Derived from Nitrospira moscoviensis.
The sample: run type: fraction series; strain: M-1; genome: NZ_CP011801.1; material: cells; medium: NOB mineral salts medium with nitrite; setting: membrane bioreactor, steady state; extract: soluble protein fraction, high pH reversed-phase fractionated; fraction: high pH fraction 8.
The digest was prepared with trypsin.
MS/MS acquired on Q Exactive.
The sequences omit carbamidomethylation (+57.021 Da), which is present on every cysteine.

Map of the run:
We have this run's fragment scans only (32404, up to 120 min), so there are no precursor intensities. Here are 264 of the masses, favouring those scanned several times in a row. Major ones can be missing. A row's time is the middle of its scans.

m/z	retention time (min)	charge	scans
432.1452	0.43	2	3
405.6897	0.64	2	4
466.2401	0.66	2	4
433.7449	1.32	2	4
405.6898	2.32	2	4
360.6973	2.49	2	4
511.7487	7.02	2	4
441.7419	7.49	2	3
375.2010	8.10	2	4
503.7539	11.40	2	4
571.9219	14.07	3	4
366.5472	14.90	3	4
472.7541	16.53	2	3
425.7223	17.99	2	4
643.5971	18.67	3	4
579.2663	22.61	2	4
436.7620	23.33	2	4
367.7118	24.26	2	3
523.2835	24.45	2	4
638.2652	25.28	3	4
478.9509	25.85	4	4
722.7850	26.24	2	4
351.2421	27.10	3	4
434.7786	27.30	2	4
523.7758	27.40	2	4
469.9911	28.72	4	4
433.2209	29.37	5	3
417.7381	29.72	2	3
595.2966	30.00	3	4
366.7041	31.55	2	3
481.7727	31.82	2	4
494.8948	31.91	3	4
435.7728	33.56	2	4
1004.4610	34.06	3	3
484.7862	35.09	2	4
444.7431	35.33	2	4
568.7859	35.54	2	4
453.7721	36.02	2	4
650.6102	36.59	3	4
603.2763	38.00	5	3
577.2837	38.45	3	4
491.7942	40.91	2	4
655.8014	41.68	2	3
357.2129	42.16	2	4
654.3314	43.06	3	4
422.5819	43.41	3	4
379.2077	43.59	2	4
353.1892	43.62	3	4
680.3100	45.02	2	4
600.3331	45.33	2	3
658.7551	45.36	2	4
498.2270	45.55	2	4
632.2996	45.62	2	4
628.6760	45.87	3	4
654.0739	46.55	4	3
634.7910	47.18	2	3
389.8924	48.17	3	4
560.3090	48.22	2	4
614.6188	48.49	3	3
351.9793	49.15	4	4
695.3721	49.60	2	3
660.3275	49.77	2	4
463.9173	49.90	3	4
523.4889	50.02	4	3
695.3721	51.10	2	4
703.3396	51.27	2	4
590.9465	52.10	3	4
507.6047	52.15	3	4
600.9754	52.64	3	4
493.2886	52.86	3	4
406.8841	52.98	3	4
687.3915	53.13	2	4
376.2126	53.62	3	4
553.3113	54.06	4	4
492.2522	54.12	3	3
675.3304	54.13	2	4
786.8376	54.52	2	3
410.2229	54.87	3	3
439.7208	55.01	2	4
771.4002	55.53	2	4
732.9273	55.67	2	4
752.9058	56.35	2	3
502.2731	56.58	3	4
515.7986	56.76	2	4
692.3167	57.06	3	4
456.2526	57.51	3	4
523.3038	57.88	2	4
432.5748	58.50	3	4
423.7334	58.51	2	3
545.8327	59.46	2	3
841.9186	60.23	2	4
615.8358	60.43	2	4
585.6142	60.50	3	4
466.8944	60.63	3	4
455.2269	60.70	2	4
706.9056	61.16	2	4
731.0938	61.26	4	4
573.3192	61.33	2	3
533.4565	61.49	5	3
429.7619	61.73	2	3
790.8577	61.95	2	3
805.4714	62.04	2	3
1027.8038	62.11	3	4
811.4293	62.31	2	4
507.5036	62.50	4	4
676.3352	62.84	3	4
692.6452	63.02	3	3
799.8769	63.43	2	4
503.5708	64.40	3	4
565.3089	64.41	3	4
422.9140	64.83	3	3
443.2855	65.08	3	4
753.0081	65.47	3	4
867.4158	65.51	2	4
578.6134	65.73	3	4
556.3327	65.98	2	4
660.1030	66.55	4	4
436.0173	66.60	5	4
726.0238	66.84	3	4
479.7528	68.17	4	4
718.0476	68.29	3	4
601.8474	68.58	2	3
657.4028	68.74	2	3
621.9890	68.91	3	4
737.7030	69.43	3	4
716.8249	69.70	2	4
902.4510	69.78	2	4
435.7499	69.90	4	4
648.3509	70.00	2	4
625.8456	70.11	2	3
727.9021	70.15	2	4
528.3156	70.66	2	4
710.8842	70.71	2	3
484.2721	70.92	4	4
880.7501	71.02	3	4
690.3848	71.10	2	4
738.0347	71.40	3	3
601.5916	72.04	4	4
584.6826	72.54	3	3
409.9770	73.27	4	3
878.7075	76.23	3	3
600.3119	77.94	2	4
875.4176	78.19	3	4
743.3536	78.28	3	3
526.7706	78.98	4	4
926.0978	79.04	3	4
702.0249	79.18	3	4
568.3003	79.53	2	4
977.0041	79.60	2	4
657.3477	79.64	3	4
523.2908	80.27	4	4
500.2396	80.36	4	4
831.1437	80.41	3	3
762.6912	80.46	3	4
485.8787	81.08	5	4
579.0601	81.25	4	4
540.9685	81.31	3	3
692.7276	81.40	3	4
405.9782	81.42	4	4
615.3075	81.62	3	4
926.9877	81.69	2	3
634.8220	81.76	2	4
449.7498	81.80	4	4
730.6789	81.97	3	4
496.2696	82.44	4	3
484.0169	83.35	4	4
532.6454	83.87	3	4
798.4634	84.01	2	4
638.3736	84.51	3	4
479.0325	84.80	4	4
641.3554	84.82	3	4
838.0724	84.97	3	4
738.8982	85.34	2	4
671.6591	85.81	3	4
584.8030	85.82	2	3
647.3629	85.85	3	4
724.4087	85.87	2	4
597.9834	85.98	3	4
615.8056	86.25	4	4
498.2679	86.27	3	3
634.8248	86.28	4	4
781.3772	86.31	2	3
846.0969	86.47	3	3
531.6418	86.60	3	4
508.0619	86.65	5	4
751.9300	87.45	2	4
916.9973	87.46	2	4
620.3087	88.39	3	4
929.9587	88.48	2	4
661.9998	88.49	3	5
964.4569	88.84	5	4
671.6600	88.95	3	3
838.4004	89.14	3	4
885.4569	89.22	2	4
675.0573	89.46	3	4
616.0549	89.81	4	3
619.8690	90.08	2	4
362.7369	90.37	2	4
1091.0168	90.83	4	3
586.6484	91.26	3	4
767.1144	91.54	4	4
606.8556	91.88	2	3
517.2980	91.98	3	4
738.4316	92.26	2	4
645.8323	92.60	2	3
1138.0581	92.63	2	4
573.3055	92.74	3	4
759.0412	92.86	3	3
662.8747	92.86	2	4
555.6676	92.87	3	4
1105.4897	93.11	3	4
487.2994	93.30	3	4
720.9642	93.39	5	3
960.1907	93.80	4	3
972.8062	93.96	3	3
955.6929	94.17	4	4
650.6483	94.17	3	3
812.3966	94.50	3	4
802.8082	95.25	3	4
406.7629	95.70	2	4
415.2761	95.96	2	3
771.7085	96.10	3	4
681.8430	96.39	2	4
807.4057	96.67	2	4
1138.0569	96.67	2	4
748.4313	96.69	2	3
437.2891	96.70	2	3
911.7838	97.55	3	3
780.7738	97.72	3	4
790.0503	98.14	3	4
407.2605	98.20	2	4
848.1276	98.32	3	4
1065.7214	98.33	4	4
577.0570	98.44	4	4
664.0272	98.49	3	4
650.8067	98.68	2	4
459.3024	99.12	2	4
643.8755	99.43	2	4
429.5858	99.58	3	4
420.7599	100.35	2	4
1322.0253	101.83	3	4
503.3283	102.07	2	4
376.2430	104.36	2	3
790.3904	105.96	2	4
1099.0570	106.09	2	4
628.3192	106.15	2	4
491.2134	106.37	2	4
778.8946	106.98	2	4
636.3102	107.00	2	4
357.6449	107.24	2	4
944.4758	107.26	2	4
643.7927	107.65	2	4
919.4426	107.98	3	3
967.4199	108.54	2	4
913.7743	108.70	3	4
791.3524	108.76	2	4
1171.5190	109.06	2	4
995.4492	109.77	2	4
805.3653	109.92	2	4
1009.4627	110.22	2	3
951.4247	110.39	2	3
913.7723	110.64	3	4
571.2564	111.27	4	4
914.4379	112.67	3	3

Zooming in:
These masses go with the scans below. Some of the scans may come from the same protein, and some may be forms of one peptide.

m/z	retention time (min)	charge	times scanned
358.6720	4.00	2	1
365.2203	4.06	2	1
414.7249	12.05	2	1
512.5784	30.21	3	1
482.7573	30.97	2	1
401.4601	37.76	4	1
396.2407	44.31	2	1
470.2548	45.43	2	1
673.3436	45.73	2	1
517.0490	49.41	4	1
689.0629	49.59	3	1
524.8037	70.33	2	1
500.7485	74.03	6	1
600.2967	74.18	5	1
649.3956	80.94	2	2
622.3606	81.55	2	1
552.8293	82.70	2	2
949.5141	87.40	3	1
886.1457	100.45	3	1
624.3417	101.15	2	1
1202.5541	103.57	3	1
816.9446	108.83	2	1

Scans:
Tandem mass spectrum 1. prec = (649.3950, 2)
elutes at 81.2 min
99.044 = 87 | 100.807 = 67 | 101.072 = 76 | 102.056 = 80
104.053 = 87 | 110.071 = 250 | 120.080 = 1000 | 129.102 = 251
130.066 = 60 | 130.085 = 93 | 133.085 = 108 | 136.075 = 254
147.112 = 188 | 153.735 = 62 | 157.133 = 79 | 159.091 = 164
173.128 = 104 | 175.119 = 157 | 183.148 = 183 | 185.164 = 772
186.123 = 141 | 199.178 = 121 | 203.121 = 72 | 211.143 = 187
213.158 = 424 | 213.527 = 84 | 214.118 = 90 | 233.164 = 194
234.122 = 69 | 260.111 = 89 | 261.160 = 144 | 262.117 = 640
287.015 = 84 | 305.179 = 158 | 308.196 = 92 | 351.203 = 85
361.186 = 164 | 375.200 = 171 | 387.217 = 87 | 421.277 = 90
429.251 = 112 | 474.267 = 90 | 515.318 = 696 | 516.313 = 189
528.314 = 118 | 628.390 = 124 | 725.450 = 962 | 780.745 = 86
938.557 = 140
What it could be:
1. VLFNVPLPISAK: 99%
Source protein: Uncharacterized protein (NITMOv2_2515, A0A0K2GDB2)
Interpreted peaks: y1 at 147.11 | y3 at 305.18 | y5 at 515.32 | y7 at 725.45 | y9 at 938.56 | b2 at 213.16 | b4 at 474.27 | y1-H2O at 129.10 | y1-NH3 at 130.09 | a2 at 185.16 | internal PL-CO at 183.15 | internal NV-CO at 186.12 | internal PL at 211.14 | internal NV at 214.12 | internal LF-CO at 233.16 | internal FN-CO at 234.12 | internal LF at 261.16 | internal FN at 262.12 | internal PLP at 308.20 | internal FNV at 361.19 | internal LFN at 375.20 | internal PLPI at 421.28 | imm. F at 120.08

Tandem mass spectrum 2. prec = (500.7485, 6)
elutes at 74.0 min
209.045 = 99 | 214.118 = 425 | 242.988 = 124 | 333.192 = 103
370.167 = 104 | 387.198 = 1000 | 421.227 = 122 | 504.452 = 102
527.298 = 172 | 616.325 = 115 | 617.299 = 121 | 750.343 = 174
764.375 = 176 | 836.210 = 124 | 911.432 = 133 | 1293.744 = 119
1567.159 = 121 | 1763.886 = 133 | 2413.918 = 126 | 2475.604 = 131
What it could be:
1. AVVNVWGKPPYHHSEFTHFFVMPDR at M+2: 60%
Source protein: Uncharacterized protein (NITMOv2_3422, A0A0K2GG25), if the peptide is right
Interpreted peaks: y3 at 387.20 | y5 at 617.30 | y6 at 764.38 | y7 at 911.43 | y3-NH3 at 370.17 | internal VN at 214.12

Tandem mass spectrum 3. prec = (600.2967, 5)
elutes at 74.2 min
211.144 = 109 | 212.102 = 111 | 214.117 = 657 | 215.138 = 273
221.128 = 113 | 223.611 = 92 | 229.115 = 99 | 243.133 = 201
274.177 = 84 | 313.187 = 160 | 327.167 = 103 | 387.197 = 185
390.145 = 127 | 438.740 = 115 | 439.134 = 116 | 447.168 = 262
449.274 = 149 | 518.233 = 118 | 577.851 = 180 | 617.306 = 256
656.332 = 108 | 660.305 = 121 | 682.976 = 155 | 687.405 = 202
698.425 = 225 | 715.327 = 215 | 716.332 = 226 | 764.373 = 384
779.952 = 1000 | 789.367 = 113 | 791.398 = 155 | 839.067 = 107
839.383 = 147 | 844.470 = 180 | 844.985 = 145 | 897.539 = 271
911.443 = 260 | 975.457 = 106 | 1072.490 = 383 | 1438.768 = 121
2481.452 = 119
What it could be:
1. AVVNVWGKPPYHHSEFTHFFVMPDR: 90%
Source protein: Uncharacterized protein (NITMOv2_3422, A0A0K2GG25)
Interpreted peaks: y3 at 387.20 | y4 at 518.23 | y5 at 617.31 | y6 at 764.37 | y7 at 911.44 | y16+++ at 682.98 | y17++ at 1072.49 | y17+++ at 715.33 | y20+++ at 839.07 | internal VVN at 313.19

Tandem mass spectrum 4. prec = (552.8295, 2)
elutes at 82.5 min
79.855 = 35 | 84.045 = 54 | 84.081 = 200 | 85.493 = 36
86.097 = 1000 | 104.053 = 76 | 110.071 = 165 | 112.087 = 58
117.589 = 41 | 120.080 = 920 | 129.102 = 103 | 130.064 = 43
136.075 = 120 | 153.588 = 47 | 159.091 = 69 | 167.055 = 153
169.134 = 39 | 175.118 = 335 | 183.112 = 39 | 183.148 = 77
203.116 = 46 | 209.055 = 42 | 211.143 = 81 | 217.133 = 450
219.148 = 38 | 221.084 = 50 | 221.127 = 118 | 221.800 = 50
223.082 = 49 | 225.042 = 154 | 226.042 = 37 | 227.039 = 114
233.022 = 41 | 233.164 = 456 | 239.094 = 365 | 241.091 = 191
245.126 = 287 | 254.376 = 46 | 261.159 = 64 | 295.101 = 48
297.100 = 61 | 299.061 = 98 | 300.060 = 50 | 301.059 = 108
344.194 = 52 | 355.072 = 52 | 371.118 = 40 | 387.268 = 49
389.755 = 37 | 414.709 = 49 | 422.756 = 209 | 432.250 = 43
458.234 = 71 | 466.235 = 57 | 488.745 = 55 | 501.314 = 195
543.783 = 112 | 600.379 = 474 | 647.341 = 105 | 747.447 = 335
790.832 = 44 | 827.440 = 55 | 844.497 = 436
What it could be:
1. FLPFVNLVR: 99%
Source protein: Uncharacterized protein (NITMOv2_2515, A0A0K2GDB2)
Interpreted peaks: y1 at 175.12 | y3 at 387.27 | y4 at 501.31 | y5 at 600.38 | y6 at 747.45 | y7 at 844.50 | y7++ at 422.76 | b2 at 261.16 | a2 at 233.16 | internal LP-CO at 183.15 | internal LP at 211.14 | internal PF-CO at 217.13 | internal PF at 245.13 | internal PFV at 344.19 | internal PFVN at 458.23 | imm. L/I at 86.10 | imm. R-NH3 at 112.09 | imm. F at 120.08

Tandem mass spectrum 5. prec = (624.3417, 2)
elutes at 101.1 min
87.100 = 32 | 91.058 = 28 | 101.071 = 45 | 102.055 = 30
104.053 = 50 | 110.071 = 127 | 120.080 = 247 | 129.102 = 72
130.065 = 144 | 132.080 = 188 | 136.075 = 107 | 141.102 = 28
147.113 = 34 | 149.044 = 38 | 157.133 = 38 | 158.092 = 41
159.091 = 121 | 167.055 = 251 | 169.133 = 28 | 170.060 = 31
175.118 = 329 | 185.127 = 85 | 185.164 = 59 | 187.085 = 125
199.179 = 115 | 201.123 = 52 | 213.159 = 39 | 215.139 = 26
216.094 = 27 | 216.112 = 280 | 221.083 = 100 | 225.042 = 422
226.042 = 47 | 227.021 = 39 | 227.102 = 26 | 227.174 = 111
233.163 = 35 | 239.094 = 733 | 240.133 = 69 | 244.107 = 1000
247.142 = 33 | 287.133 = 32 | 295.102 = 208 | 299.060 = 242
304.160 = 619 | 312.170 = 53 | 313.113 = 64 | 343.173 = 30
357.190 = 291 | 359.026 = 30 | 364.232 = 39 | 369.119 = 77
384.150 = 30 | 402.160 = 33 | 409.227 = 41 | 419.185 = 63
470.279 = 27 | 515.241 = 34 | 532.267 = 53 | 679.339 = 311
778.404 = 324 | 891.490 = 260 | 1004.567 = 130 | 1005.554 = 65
What it could be:
1. GWLLVFLDER: 99%
Source protein: Uncharacterized protein (NITMOv2_3422, A0A0K2GG25)
Interpreted peaks: y1 at 175.12 | y2 at 304.16 | y3 at 419.19 | y4 at 532.27 | y5 at 679.34 | y6 at 778.40 | y7 at 891.49 | y8 at 1004.57 | b2 at 244.11 | b3 at 357.19 | b4 at 470.28 | y1-NH3 at 158.09 | y2-NH3 at 287.13 | y3-NH3 at 402.16 | y4-NH3 at 515.24 | a2 at 216.11 | internal LV-CO at 185.16 | internal LL-CO at 199.18 | internal LV at 213.16 | internal LL at 227.17 | internal VF at 247.14 | imm. E at 102.06 | imm. F at 120.08 | imm. W at 159.09

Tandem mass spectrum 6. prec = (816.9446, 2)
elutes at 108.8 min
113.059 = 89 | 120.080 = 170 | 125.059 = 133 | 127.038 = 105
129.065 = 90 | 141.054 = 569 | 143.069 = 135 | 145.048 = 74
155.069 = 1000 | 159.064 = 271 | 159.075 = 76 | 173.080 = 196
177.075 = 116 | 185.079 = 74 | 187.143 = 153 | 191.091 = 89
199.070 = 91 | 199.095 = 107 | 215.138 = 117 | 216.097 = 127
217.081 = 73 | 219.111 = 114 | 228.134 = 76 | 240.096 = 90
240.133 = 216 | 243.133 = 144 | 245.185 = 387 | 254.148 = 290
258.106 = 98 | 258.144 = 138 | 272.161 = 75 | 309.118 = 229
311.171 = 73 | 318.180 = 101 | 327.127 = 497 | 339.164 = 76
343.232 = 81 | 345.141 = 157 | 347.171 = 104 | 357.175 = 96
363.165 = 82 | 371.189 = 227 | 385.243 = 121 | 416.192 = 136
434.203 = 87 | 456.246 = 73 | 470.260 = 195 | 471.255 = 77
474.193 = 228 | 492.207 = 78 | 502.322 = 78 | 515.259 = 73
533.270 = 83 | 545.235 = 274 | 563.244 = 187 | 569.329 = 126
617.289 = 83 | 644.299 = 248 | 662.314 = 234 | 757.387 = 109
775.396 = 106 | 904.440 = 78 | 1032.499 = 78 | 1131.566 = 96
What it could be:
1. ESQFAVLEQVVGTLL: 99%
Source protein: Putative heavy metal efflux pump protein CzcC (NITMOv2_2911, A0A0K2GFD8)
Interpreted peaks: y2 at 245.19 | y5 at 502.32 | b2 at 217.08 | b3 at 345.14 | b4 at 492.21 | b5 at 563.24 | b6 at 662.31 | b7 at 775.40 | b8 at 904.44 | b9 at 1032.50 | b10 at 1131.57 | y4-H2O at 385.24 | b2-H2O at 199.07 | b3-H2O at 327.13 | b4-H2O at 474.19 | b5-H2O at 545.24 | b6-H2O at 644.30 | b7-H2O at 757.39 | internal VGT-H2O at 240.13 | internal GTL-H2O at 254.15 | internal VGT at 258.14 | internal GTL at 272.16 | internal FAV at 318.18 | internal EQV-H2O at 339.16 | internal QFA at 347.17 | internal EQV at 357.18 | internal SQF at 363.17 | internal LEQ at 371.19 | internal SQFA at 434.20 | internal EQVV at 456.25 | internal VLEQ at 470.26 | imm. F at 120.08

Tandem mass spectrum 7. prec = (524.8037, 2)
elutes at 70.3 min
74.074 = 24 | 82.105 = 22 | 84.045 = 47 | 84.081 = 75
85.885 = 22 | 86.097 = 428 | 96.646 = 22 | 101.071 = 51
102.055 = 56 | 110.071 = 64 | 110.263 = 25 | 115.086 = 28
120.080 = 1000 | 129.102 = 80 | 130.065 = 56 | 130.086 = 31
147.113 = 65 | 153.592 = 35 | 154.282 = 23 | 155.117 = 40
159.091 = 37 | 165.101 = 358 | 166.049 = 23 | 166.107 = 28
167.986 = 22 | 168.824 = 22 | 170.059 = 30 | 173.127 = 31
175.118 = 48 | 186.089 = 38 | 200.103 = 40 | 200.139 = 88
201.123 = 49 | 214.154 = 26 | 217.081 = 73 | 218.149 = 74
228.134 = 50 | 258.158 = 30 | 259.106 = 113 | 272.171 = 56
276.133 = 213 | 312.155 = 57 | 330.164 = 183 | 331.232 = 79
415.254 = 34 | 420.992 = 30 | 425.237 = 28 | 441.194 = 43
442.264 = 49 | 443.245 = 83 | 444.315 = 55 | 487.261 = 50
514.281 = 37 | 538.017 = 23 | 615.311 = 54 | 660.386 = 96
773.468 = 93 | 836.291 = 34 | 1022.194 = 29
What it could be:
1. FQISELLAK: 99%
Source protein: Putative heavy metal efflux pump protein CzcC (NITMOv2_2911, A0A0K2GFD8)
Interpreted peaks: y1 at 147.11 | y2 at 218.15 | y3 at 331.23 | y4 at 444.32 | y6 at 660.39 | y7 at 773.47 | b2 at 276.13 | y1-H2O at 129.10 | y1-NH3 at 130.09 | y2-H2O at 200.14 | y2-NH3 at 201.12 | y8-H2O++ at 442.26 | b2-NH3 at 259.11 | internal SE at 217.08 | internal ISE-H2O at 312.16 | internal ISE at 330.16 | internal ISEL at 443.25 | imm. E-H2O at 84.05 | imm. K-NH3 at 84.08 | imm. L/I at 86.10 | imm. Q at 101.07 | imm. E at 102.06 | imm. F at 120.08

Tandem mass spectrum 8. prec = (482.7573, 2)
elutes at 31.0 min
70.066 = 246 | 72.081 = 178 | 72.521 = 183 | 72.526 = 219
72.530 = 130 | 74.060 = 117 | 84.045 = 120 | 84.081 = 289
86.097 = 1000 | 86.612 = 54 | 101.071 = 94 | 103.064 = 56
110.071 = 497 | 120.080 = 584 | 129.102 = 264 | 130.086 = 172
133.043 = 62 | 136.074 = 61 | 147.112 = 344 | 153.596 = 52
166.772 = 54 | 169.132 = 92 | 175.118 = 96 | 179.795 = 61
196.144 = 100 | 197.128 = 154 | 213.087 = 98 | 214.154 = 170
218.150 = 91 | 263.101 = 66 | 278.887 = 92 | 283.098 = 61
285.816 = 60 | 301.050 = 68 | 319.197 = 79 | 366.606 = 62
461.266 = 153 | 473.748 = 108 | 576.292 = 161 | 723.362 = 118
What it could be:
1. QLFDAATAK: 99%
Source protein: Putative heavy metal efflux pump protein CzcC (NITMOv2_2911, A0A0K2GFD8)
Interpreted peaks: y1 at 147.11 | y2 at 218.15 | y3 at 319.20 | y5 at 461.27 | y6 at 576.29 | y7 at 723.36 | y1-H2O at 129.10 | y1-NH3 at 130.09 | a1 at 101.07 | a2 at 214.15 | precursor-H2O++ at 473.75 | internal FD at 263.10 | imm. T at 74.06 | imm. Q-NH3 at 84.05 | imm. K-NH3 at 84.08 | imm. L/I at 86.10 | imm. F at 120.08

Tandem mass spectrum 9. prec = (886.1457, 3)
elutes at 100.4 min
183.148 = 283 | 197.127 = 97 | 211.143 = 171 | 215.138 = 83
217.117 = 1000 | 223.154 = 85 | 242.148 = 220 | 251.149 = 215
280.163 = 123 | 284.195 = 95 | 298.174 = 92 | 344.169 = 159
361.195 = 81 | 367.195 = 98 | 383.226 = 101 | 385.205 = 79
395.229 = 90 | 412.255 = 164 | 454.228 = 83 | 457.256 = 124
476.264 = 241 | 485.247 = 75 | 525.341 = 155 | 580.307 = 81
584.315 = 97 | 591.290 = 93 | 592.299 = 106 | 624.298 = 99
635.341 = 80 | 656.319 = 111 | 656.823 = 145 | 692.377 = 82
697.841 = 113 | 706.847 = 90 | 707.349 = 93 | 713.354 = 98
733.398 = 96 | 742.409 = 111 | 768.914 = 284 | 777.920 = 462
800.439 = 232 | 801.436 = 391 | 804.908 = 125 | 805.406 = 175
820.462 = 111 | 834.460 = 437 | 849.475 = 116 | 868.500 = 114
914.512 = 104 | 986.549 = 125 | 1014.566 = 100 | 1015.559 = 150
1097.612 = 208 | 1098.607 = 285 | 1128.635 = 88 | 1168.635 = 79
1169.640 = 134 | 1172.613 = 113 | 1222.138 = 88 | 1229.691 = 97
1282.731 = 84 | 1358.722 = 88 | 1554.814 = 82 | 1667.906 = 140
What it could be:
1. HLTEVLGVHWPITAIPSLSSSTLPT: 90%
Source protein: Octanoyltransferase (lipB, A0A0K2G775)
Interpreted peaks: y2 at 217.12 | b2 at 251.15 | b5 at 580.31 | b8 at 849.48 | b9 at 986.55 | b10 at 1172.61 | b11++ at 635.34 | b13++ at 742.41 | b14 at 1554.81 | b14++ at 777.92 | b15 at 1667.91 | b15++ at 834.46 | b13-H2O++ at 733.40 | b14-H2O++ at 768.91 | a2 at 223.15 | internal IPS-H2O at 280.16 | internal IPS at 298.17 | internal PITA at 383.23 | internal PSLS at 385.21

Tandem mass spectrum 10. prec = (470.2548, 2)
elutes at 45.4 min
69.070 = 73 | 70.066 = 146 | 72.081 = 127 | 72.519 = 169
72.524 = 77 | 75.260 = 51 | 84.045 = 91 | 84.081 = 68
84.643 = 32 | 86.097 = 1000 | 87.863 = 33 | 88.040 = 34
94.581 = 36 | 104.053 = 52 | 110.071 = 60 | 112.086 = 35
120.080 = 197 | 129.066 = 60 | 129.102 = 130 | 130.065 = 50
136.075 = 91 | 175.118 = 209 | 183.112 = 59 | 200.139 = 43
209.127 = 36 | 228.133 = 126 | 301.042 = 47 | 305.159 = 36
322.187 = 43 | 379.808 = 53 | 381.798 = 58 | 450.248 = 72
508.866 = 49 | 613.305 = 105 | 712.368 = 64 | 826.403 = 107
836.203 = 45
What it could be:
1. INVYQFR: 99%
Source protein: Putative Type IV pilus biogenesis protein PilN (NITMOv2_1243, A0A0K2G9M4)
Interpreted peaks: y1 at 175.12 | y2 at 322.19 | y3 at 450.25 | y4 at 613.31 | y5 at 712.37 | b2 at 228.13 | y2-NH3 at 305.16 | a2 at 200.14 | imm. V at 72.08 | imm. Q-NH3 at 84.05 | imm. L/I at 86.10 | imm. R-NH3 at 112.09 | imm. F at 120.08 | imm. Y at 136.08

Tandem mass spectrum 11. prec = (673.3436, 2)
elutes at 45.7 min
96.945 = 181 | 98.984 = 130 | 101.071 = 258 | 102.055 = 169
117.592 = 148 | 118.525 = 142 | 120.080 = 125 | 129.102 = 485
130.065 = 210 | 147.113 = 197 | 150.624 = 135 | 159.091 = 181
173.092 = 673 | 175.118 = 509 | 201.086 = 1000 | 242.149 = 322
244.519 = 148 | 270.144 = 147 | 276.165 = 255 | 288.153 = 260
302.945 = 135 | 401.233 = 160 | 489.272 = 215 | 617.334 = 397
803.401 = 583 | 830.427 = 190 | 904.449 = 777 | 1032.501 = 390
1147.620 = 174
What it could be:
1. AELQTWQNVTR: 99%
Source protein: Putative heavy metal efflux pump protein CzcC (NITMOv2_2911, A0A0K2GFD8)
Interpreted peaks: y1 at 175.12 | y2 at 276.17 | y4 at 489.27 | y5 at 617.33 | y7 at 904.45 | b2 at 201.09 | a2 at 173.09 | internal LQ at 242.15 | imm. Q at 101.07 | imm. E at 102.06 | imm. W at 159.09

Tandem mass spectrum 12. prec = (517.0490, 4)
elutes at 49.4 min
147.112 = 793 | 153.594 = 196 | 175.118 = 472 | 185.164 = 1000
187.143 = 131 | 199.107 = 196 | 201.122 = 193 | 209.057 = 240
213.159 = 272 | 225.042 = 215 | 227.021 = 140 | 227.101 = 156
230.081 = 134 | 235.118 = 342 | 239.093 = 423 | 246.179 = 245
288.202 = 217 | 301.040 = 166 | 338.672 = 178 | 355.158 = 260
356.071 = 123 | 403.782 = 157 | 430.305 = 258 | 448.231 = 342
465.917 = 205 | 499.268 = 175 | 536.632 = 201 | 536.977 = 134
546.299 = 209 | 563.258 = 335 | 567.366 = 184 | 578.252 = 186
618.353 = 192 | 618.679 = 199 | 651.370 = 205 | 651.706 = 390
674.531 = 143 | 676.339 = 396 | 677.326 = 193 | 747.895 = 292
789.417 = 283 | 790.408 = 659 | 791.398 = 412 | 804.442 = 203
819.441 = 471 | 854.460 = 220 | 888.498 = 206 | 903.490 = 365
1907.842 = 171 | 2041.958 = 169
What it could be:
1. LVYREELKPEQLHALVK: 99%
Source protein: Uncharacterized protein (NITMOv2_3422, A0A0K2GG25)
Interpreted peaks: y1 at 147.11 | y2 at 246.18 | y4 at 430.31 | y5 at 567.37 | y15+++ at 618.35 | y16+++ at 651.37 | b2 at 213.16 | b6 at 790.41 | b7 at 903.49 | a2 at 185.16 | internal PEQ at 355.16 | internal YREE at 578.25 | internal PEQLHA at 676.34 | y16+++ M+1 at 651.71

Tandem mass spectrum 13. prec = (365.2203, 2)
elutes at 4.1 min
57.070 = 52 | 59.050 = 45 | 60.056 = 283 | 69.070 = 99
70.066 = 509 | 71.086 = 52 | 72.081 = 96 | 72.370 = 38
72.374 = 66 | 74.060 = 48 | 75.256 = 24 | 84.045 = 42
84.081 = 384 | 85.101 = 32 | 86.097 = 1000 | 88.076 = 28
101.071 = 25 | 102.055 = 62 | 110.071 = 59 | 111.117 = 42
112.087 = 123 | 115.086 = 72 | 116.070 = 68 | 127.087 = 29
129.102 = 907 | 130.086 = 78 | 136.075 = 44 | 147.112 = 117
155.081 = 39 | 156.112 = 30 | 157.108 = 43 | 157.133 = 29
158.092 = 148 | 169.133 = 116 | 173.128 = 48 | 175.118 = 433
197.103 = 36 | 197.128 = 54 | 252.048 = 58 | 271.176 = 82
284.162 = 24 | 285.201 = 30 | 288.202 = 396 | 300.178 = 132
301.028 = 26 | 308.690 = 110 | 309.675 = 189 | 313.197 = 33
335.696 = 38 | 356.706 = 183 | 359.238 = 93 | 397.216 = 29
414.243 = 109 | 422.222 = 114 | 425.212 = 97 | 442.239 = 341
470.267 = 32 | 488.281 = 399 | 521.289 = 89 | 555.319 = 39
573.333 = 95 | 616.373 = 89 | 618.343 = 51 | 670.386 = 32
What it could be: unidentified

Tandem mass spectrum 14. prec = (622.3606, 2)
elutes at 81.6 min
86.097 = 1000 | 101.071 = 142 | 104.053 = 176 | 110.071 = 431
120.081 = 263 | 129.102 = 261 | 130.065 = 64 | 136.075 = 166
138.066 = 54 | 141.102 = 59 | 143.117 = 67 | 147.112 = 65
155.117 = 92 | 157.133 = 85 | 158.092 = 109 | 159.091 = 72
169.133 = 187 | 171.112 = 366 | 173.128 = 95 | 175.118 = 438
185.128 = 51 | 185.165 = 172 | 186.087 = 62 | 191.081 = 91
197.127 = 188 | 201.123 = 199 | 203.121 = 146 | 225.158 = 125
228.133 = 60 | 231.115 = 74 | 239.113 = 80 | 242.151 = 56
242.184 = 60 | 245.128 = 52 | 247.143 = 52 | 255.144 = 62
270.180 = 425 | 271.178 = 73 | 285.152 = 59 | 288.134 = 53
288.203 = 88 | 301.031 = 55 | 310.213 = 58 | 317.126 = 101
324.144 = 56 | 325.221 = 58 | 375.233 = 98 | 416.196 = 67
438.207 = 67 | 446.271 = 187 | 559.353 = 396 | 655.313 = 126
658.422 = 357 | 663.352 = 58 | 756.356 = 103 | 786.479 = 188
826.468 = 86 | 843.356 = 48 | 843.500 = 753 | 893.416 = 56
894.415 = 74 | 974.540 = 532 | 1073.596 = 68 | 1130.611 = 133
What it could be:
1. IGVMGQVLASLR: 99%
Source protein: NodB homology domain-containing protein (NITMOv2_3389, A0A0K2GFQ0)
Interpreted peaks: y1 at 175.12 | y2 at 288.20 | y3 at 375.23 | y4 at 446.27 | y5 at 559.35 | y6 at 658.42 | y7 at 786.48 | y8 at 843.50 | y9 at 974.54 | b2 at 171.11 | b3 at 270.18 | y1-NH3 at 158.09 | y2-NH3 at 271.18 | y8-NH3 at 826.47 | a2 at 143.12 | a3 at 242.18 | internal LA-CO at 157.13 | internal SL-CO at 173.13 | internal LA at 185.13 | internal GQ at 186.09 | internal SL at 201.12 | internal VM-CO at 203.12 | internal QV at 228.13 | internal VM at 231.12 | internal GQV at 285.15 | internal GVM at 288.13 | internal MGQ at 317.13 | internal VMGQ at 416.20 | imm. L/I at 86.10 | imm. Q at 101.07 | imm. M at 104.05

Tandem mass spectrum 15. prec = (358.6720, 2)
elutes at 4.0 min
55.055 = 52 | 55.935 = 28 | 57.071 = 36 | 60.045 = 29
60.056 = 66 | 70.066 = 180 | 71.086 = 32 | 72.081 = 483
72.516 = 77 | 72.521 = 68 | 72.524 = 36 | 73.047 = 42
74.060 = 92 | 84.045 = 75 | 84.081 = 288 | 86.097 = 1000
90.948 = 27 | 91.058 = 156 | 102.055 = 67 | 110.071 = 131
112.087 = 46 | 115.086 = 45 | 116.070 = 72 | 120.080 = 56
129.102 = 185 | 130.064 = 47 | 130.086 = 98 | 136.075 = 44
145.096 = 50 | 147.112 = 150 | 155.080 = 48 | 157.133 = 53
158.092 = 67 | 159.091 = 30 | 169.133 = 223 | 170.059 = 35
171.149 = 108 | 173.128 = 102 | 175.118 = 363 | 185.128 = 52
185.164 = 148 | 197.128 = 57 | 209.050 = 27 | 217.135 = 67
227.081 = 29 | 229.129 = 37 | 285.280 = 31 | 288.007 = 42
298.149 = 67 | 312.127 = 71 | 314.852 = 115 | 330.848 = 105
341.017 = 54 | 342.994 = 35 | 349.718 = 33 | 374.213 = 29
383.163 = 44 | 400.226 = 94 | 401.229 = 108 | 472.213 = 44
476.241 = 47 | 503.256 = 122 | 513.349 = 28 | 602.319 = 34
What it could be: no confident match

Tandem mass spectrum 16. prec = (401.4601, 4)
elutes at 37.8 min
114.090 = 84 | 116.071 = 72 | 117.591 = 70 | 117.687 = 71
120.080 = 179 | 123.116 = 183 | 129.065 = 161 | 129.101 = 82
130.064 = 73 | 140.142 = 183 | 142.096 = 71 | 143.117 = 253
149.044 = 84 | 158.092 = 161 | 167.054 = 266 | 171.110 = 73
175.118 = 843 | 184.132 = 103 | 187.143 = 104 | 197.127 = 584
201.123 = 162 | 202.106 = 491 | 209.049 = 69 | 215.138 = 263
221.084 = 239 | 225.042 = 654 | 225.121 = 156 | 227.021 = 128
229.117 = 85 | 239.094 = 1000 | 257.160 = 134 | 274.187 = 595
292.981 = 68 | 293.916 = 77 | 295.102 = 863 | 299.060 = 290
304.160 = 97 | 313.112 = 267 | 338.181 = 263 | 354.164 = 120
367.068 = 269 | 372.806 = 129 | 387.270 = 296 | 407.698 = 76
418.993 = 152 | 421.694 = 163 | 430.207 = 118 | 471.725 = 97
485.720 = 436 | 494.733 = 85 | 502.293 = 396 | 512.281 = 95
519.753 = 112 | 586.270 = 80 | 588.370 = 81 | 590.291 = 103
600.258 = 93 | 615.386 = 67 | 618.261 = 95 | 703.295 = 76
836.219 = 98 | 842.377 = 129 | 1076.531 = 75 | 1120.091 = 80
What it could be:
1. EIEVHHDQIDIVR: 90%
Source protein: Putative heavy metal efflux pump protein CzcC (NITMOv2_2911, A0A0K2GFD8)
Interpreted peaks: y1 at 175.12 | y2 at 274.19 | y3 at 387.27 | y4 at 502.29 | y5 at 615.39 | b8++ at 494.73 | y1-NH3 at 158.09 | y2-NH3 at 257.16 | b2-H2O at 225.12 | b3-H2O at 354.16 | b5-H2O at 590.29 | b7-H2O at 842.38 | b7-H2O++ at 421.69 | b8-H2O++ at 485.72 | a2 at 215.14

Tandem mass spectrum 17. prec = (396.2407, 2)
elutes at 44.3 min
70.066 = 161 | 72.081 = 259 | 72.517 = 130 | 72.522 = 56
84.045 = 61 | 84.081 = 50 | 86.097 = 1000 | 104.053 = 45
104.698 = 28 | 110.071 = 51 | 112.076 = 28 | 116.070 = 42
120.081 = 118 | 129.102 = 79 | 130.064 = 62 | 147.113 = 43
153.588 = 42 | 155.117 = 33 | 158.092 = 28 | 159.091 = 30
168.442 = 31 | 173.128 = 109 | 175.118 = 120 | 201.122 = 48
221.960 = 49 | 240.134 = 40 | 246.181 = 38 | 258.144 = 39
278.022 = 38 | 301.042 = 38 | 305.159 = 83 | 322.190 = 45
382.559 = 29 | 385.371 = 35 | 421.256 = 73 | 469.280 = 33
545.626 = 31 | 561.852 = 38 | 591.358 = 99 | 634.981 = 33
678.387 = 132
What it could be:
1. LSGLVFR: 99%
Source protein: Putative transmembrane signal transduction receptor and sigma-54 dependent response regulator (NITMOv2_0792, A0A0K2G9E2)
Interpreted peaks: y1 at 175.12 | y2 at 322.19 | y3 at 421.26 | y5 at 591.36 | y6 at 678.39 | b2 at 201.12 | b3 at 258.14 | y1-NH3 at 158.09 | y2-NH3 at 305.16 | b3-H2O at 240.13 | a2 at 173.13 | imm. V at 72.08 | imm. L/I at 86.10 | imm. F at 120.08

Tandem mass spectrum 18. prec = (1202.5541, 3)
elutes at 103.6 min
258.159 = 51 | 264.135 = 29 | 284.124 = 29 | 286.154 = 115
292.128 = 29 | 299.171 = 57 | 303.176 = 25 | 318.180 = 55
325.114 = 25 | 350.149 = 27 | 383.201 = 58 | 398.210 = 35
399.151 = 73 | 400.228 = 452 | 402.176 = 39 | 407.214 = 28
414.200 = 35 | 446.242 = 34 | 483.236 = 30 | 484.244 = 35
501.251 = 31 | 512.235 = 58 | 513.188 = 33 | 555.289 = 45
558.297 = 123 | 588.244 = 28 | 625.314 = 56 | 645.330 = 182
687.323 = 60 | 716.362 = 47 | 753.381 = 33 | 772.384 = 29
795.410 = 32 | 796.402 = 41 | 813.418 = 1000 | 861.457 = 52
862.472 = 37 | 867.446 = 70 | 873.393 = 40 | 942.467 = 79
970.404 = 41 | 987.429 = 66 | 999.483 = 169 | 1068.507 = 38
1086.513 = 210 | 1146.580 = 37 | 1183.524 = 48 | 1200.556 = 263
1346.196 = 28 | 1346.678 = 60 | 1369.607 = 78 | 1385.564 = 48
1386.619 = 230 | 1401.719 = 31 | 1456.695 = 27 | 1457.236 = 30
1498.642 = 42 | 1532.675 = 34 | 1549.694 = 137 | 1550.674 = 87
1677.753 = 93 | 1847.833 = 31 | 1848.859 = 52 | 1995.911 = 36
What it could be:
1. VWSQWADNPDGELLFGIQYWNSGEPASGTPAGR: 99%
Source protein: Uncharacterized protein (NITMOv2_4476, A0A0K2GIT2)
Interpreted peaks: y3 at 303.18 | y4 at 400.23 | y6 at 558.30 | y7 at 645.33 | y8 at 716.36 | y9 at 813.42 | y9++ at 407.21 | y10 at 942.47 | y11 at 999.48 | y12 at 1086.51 | y13 at 1200.56 | y14 at 1386.62 | y15 at 1549.69 | y16 at 1677.75 | b2 at 286.15 | b5 at 687.32 | b7 at 873.39 | b8 at 987.43 | b12 at 1385.56 | b13 at 1498.64 | y4-NH3 at 383.20 | y5-NH3 at 484.24 | y9-H2O at 795.41 | y9-NH3 at 796.40 | y9-H2O++ at 398.21 | y12-H2O at 1068.51 | y13-NH3 at 1183.52 | y14-NH3 at 1369.61 | y15-NH3 at 1532.68 | b4-H2O at 483.24 | b8-NH3 at 970.40 | a2 at 258.16 | internal QY-CO at 264.14 | internal GEP at 284.12 | internal QY at 292.13 | internal GIQ at 299.17 | internal LFG at 318.18 | internal YW at 350.15 | internal PDGE at 399.15 | internal WSQ at 402.18 | internal PDGEL at 512.24 | internal PDGELL at 625.31

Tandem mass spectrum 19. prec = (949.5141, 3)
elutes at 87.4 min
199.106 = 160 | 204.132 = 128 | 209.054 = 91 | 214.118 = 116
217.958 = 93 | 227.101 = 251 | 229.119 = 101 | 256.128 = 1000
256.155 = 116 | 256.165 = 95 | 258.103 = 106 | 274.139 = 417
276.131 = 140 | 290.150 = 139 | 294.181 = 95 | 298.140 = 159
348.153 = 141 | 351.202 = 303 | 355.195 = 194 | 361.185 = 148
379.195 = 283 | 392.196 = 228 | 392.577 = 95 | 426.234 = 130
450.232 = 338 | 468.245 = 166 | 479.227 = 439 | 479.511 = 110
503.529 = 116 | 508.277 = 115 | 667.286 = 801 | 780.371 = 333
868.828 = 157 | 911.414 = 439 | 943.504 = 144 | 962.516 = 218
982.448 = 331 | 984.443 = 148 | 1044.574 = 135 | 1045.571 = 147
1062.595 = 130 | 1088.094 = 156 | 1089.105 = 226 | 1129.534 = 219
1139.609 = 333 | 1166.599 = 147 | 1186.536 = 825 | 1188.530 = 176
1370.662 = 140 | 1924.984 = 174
What it could be:
1. EPAVAVPEKPIEALEQVAETTRPELK at M+2: 60%
Source protein: Putative heavy metal efflux pump protein CzcC (NITMOv2_2911, A0A0K2GFD8), if the peptide is right
Interpreted peaks: y9 at 1044.57 | y17++ at 962.52 | y20++ at 1139.61 | b2 at 227.10 | b3 at 298.14 | b5 at 468.25 | b4-H2O at 379.20 | b5-H2O at 450.23 | a2 at 199.11 | y9 M+1 at 1045.57

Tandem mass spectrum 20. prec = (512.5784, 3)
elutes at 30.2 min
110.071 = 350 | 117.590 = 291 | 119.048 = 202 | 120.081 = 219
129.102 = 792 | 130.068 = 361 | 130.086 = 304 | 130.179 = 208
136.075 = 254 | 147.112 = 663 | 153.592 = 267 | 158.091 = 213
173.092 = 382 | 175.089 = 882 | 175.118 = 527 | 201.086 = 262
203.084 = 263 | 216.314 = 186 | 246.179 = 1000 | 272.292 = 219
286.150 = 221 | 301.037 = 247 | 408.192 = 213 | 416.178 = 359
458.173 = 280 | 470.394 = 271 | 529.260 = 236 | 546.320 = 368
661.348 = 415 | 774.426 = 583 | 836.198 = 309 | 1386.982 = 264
What it could be:
1. MAEDDTVIDKGDVK: 90%
Source protein: Iron-sulfur cluster insertion protein ErpA 2 (erpA, A0A0K2GHP6)
Interpreted peaks: y1 at 147.11 | y2 at 246.18 | y5 at 546.32 | y6 at 661.35 | y7 at 774.43 | b2 at 203.08 | y1-H2O at 129.10 | y1-NH3 at 130.09 | a2 at 175.09 | internal DKGD at 416.18

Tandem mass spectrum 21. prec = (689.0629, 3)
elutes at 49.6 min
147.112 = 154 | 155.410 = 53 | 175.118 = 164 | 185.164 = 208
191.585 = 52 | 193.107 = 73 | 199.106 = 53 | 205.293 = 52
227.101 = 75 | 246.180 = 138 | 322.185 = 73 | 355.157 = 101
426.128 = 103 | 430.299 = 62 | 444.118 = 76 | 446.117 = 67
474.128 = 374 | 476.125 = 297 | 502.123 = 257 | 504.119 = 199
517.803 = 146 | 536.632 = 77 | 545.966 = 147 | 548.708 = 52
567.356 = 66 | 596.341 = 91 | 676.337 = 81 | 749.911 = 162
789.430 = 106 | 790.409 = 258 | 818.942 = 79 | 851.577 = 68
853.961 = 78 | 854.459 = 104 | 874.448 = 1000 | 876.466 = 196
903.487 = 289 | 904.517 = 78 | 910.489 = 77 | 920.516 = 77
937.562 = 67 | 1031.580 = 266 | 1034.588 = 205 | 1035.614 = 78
The same neutral mass as scan 12, at another charge and at about the same time. The peaks in common include that scan's b6, b7, y1, y2, y4 and y5.
What it could be:
1. LVYREELKPEQLHALVK: 99%
Source protein: Uncharacterized protein (NITMOv2_3422, A0A0K2GG25)
Interpreted peaks: y1 at 147.11 | y2 at 246.18 | y4 at 430.30 | y5 at 567.36 | y9 at 1034.59 | y9++ at 517.80 | b6 at 790.41 | b7 at 903.49 | b8 at 1031.58 | b12++ at 749.91 | b14++ at 853.96 | b15++ at 910.49 | y8-NH3 at 920.52 | b5-H2O++ at 322.19 | a2 at 185.16 | internal PEQ at 355.16 | internal PEQLHA at 676.34 | b14++ M+1 at 854.46

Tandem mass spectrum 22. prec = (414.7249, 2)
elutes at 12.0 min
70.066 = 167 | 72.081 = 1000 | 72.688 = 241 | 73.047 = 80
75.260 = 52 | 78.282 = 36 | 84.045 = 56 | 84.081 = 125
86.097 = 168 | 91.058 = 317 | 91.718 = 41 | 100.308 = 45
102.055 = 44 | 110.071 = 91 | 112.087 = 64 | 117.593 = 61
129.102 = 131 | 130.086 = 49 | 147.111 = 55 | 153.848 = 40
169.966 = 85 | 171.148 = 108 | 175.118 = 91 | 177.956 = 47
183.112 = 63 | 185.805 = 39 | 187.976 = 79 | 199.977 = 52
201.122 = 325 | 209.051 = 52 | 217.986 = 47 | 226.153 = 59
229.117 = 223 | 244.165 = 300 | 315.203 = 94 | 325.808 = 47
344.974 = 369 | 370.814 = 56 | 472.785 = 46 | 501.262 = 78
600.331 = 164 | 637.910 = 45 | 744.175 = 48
What it could be:
1. DLVEGAPK: 45%
2. VEVGEAPK: 40%
Interpreted peaks (best match): y1 at 147.11 | y2 at 244.17 | y3 at 315.20 | y5 at 501.26 | y6 at 600.33 | b2 at 229.12 | y1-H2O at 129.10 | y1-NH3 at 130.09 | y2-H2O at 226.15 | a2 at 201.12 | imm. P at 70.07 | imm. V at 72.08 | imm. E-H2O at 84.05 | imm. K-NH3 at 84.08 | imm. L/I at 86.10 | imm. E at 102.06

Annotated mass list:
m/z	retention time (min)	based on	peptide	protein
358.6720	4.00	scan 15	unknown	-
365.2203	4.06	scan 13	unknown	-
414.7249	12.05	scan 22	DLVEGAPK (only a guess)	-
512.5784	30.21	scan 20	MAEDDTVIDKGDVK	erpA
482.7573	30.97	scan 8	QLFDAATAK	Putative heavy metal efflux pump protein CzcC (A0A0K2GFD8)
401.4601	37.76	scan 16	EIEVHHDQIDIVR	Putative heavy metal efflux pump protein CzcC (A0A0K2GFD8)
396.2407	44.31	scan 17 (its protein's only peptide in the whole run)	LSGLVFR	Putative transmembrane signal transduction receptor and sigma-54 dependent response regulator (A0A0K2G9E2) (rests on one peptide)
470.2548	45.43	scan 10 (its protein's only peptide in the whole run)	INVYQFR	Putative Type IV pilus biogenesis protein PilN (A0A0K2G9M4) (rests on one peptide)
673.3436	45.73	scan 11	AELQTWQNVTR	Putative heavy metal efflux pump protein CzcC (A0A0K2GFD8)
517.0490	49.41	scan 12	LVYREELKPEQLHALVK	Uncharacterized protein (A0A0K2GG25)
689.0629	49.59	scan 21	LVYREELKPEQLHALVK	Uncharacterized protein (A0A0K2GG25)
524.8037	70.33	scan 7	FQISELLAK	Putative heavy metal efflux pump protein CzcC (A0A0K2GFD8)
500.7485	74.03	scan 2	AVVNVWGKPPYHHSEFTHFFVMPDR at M+2 (uncertain)	Uncharacterized protein (A0A0K2GG25), if the peptide is right
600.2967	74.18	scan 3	AVVNVWGKPPYHHSEFTHFFVMPDR	Uncharacterized protein (A0A0K2GG25)
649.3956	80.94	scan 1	VLFNVPLPISAK	Uncharacterized protein (A0A0K2GDB2)
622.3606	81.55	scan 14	IGVMGQVLASLR	NodB homology domain-containing protein (A0A0K2GFQ0)
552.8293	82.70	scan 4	FLPFVNLVR	Uncharacterized protein (A0A0K2GDB2)
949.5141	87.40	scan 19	EPAVAVPEKPIEALEQVAETTRPELK at M+2 (uncertain)	Putative heavy metal efflux pump protein CzcC (A0A0K2GFD8), if the peptide is right
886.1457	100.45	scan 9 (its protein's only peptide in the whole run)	HLTEVLGVHWPITAIPSLSSSTLPT	lipB (rests on one peptide)
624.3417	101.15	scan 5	GWLLVFLDER	Uncharacterized protein (A0A0K2GG25)
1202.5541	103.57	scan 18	VWSQWADNPDGELLFGIQYWNSGEPASGTPAGR	Uncharacterized protein (A0A0K2GIT2)
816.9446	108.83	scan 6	ESQFAVLEQVVGTLL	Putative heavy metal efflux pump protein CzcC (A0A0K2GFD8)

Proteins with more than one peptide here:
- Scans 1 and 4: 2 peptides of Uncharacterized protein (NITMOv2_2515, A0A0K2GDB2). These scans cover residues 120-128 and 157-168 of its 312 residues.
- Scans 3, 5, 12 and 21: 3 peptides of Uncharacterized protein (NITMOv2_3422, A0A0K2GG25). These scans cover residues 71-95 and 130-156 of its 174 residues. Scan 2 may belong here too.
- Scans 6, 7, 8, 11 and 16: 5 peptides of Putative heavy metal efflux pump protein CzcC (NITMOv2_2911, A0A0K2GFD8). These scans cover residues 153-174, 329-348 and 410-424 of its 424 residues. Scan 19 may belong here too.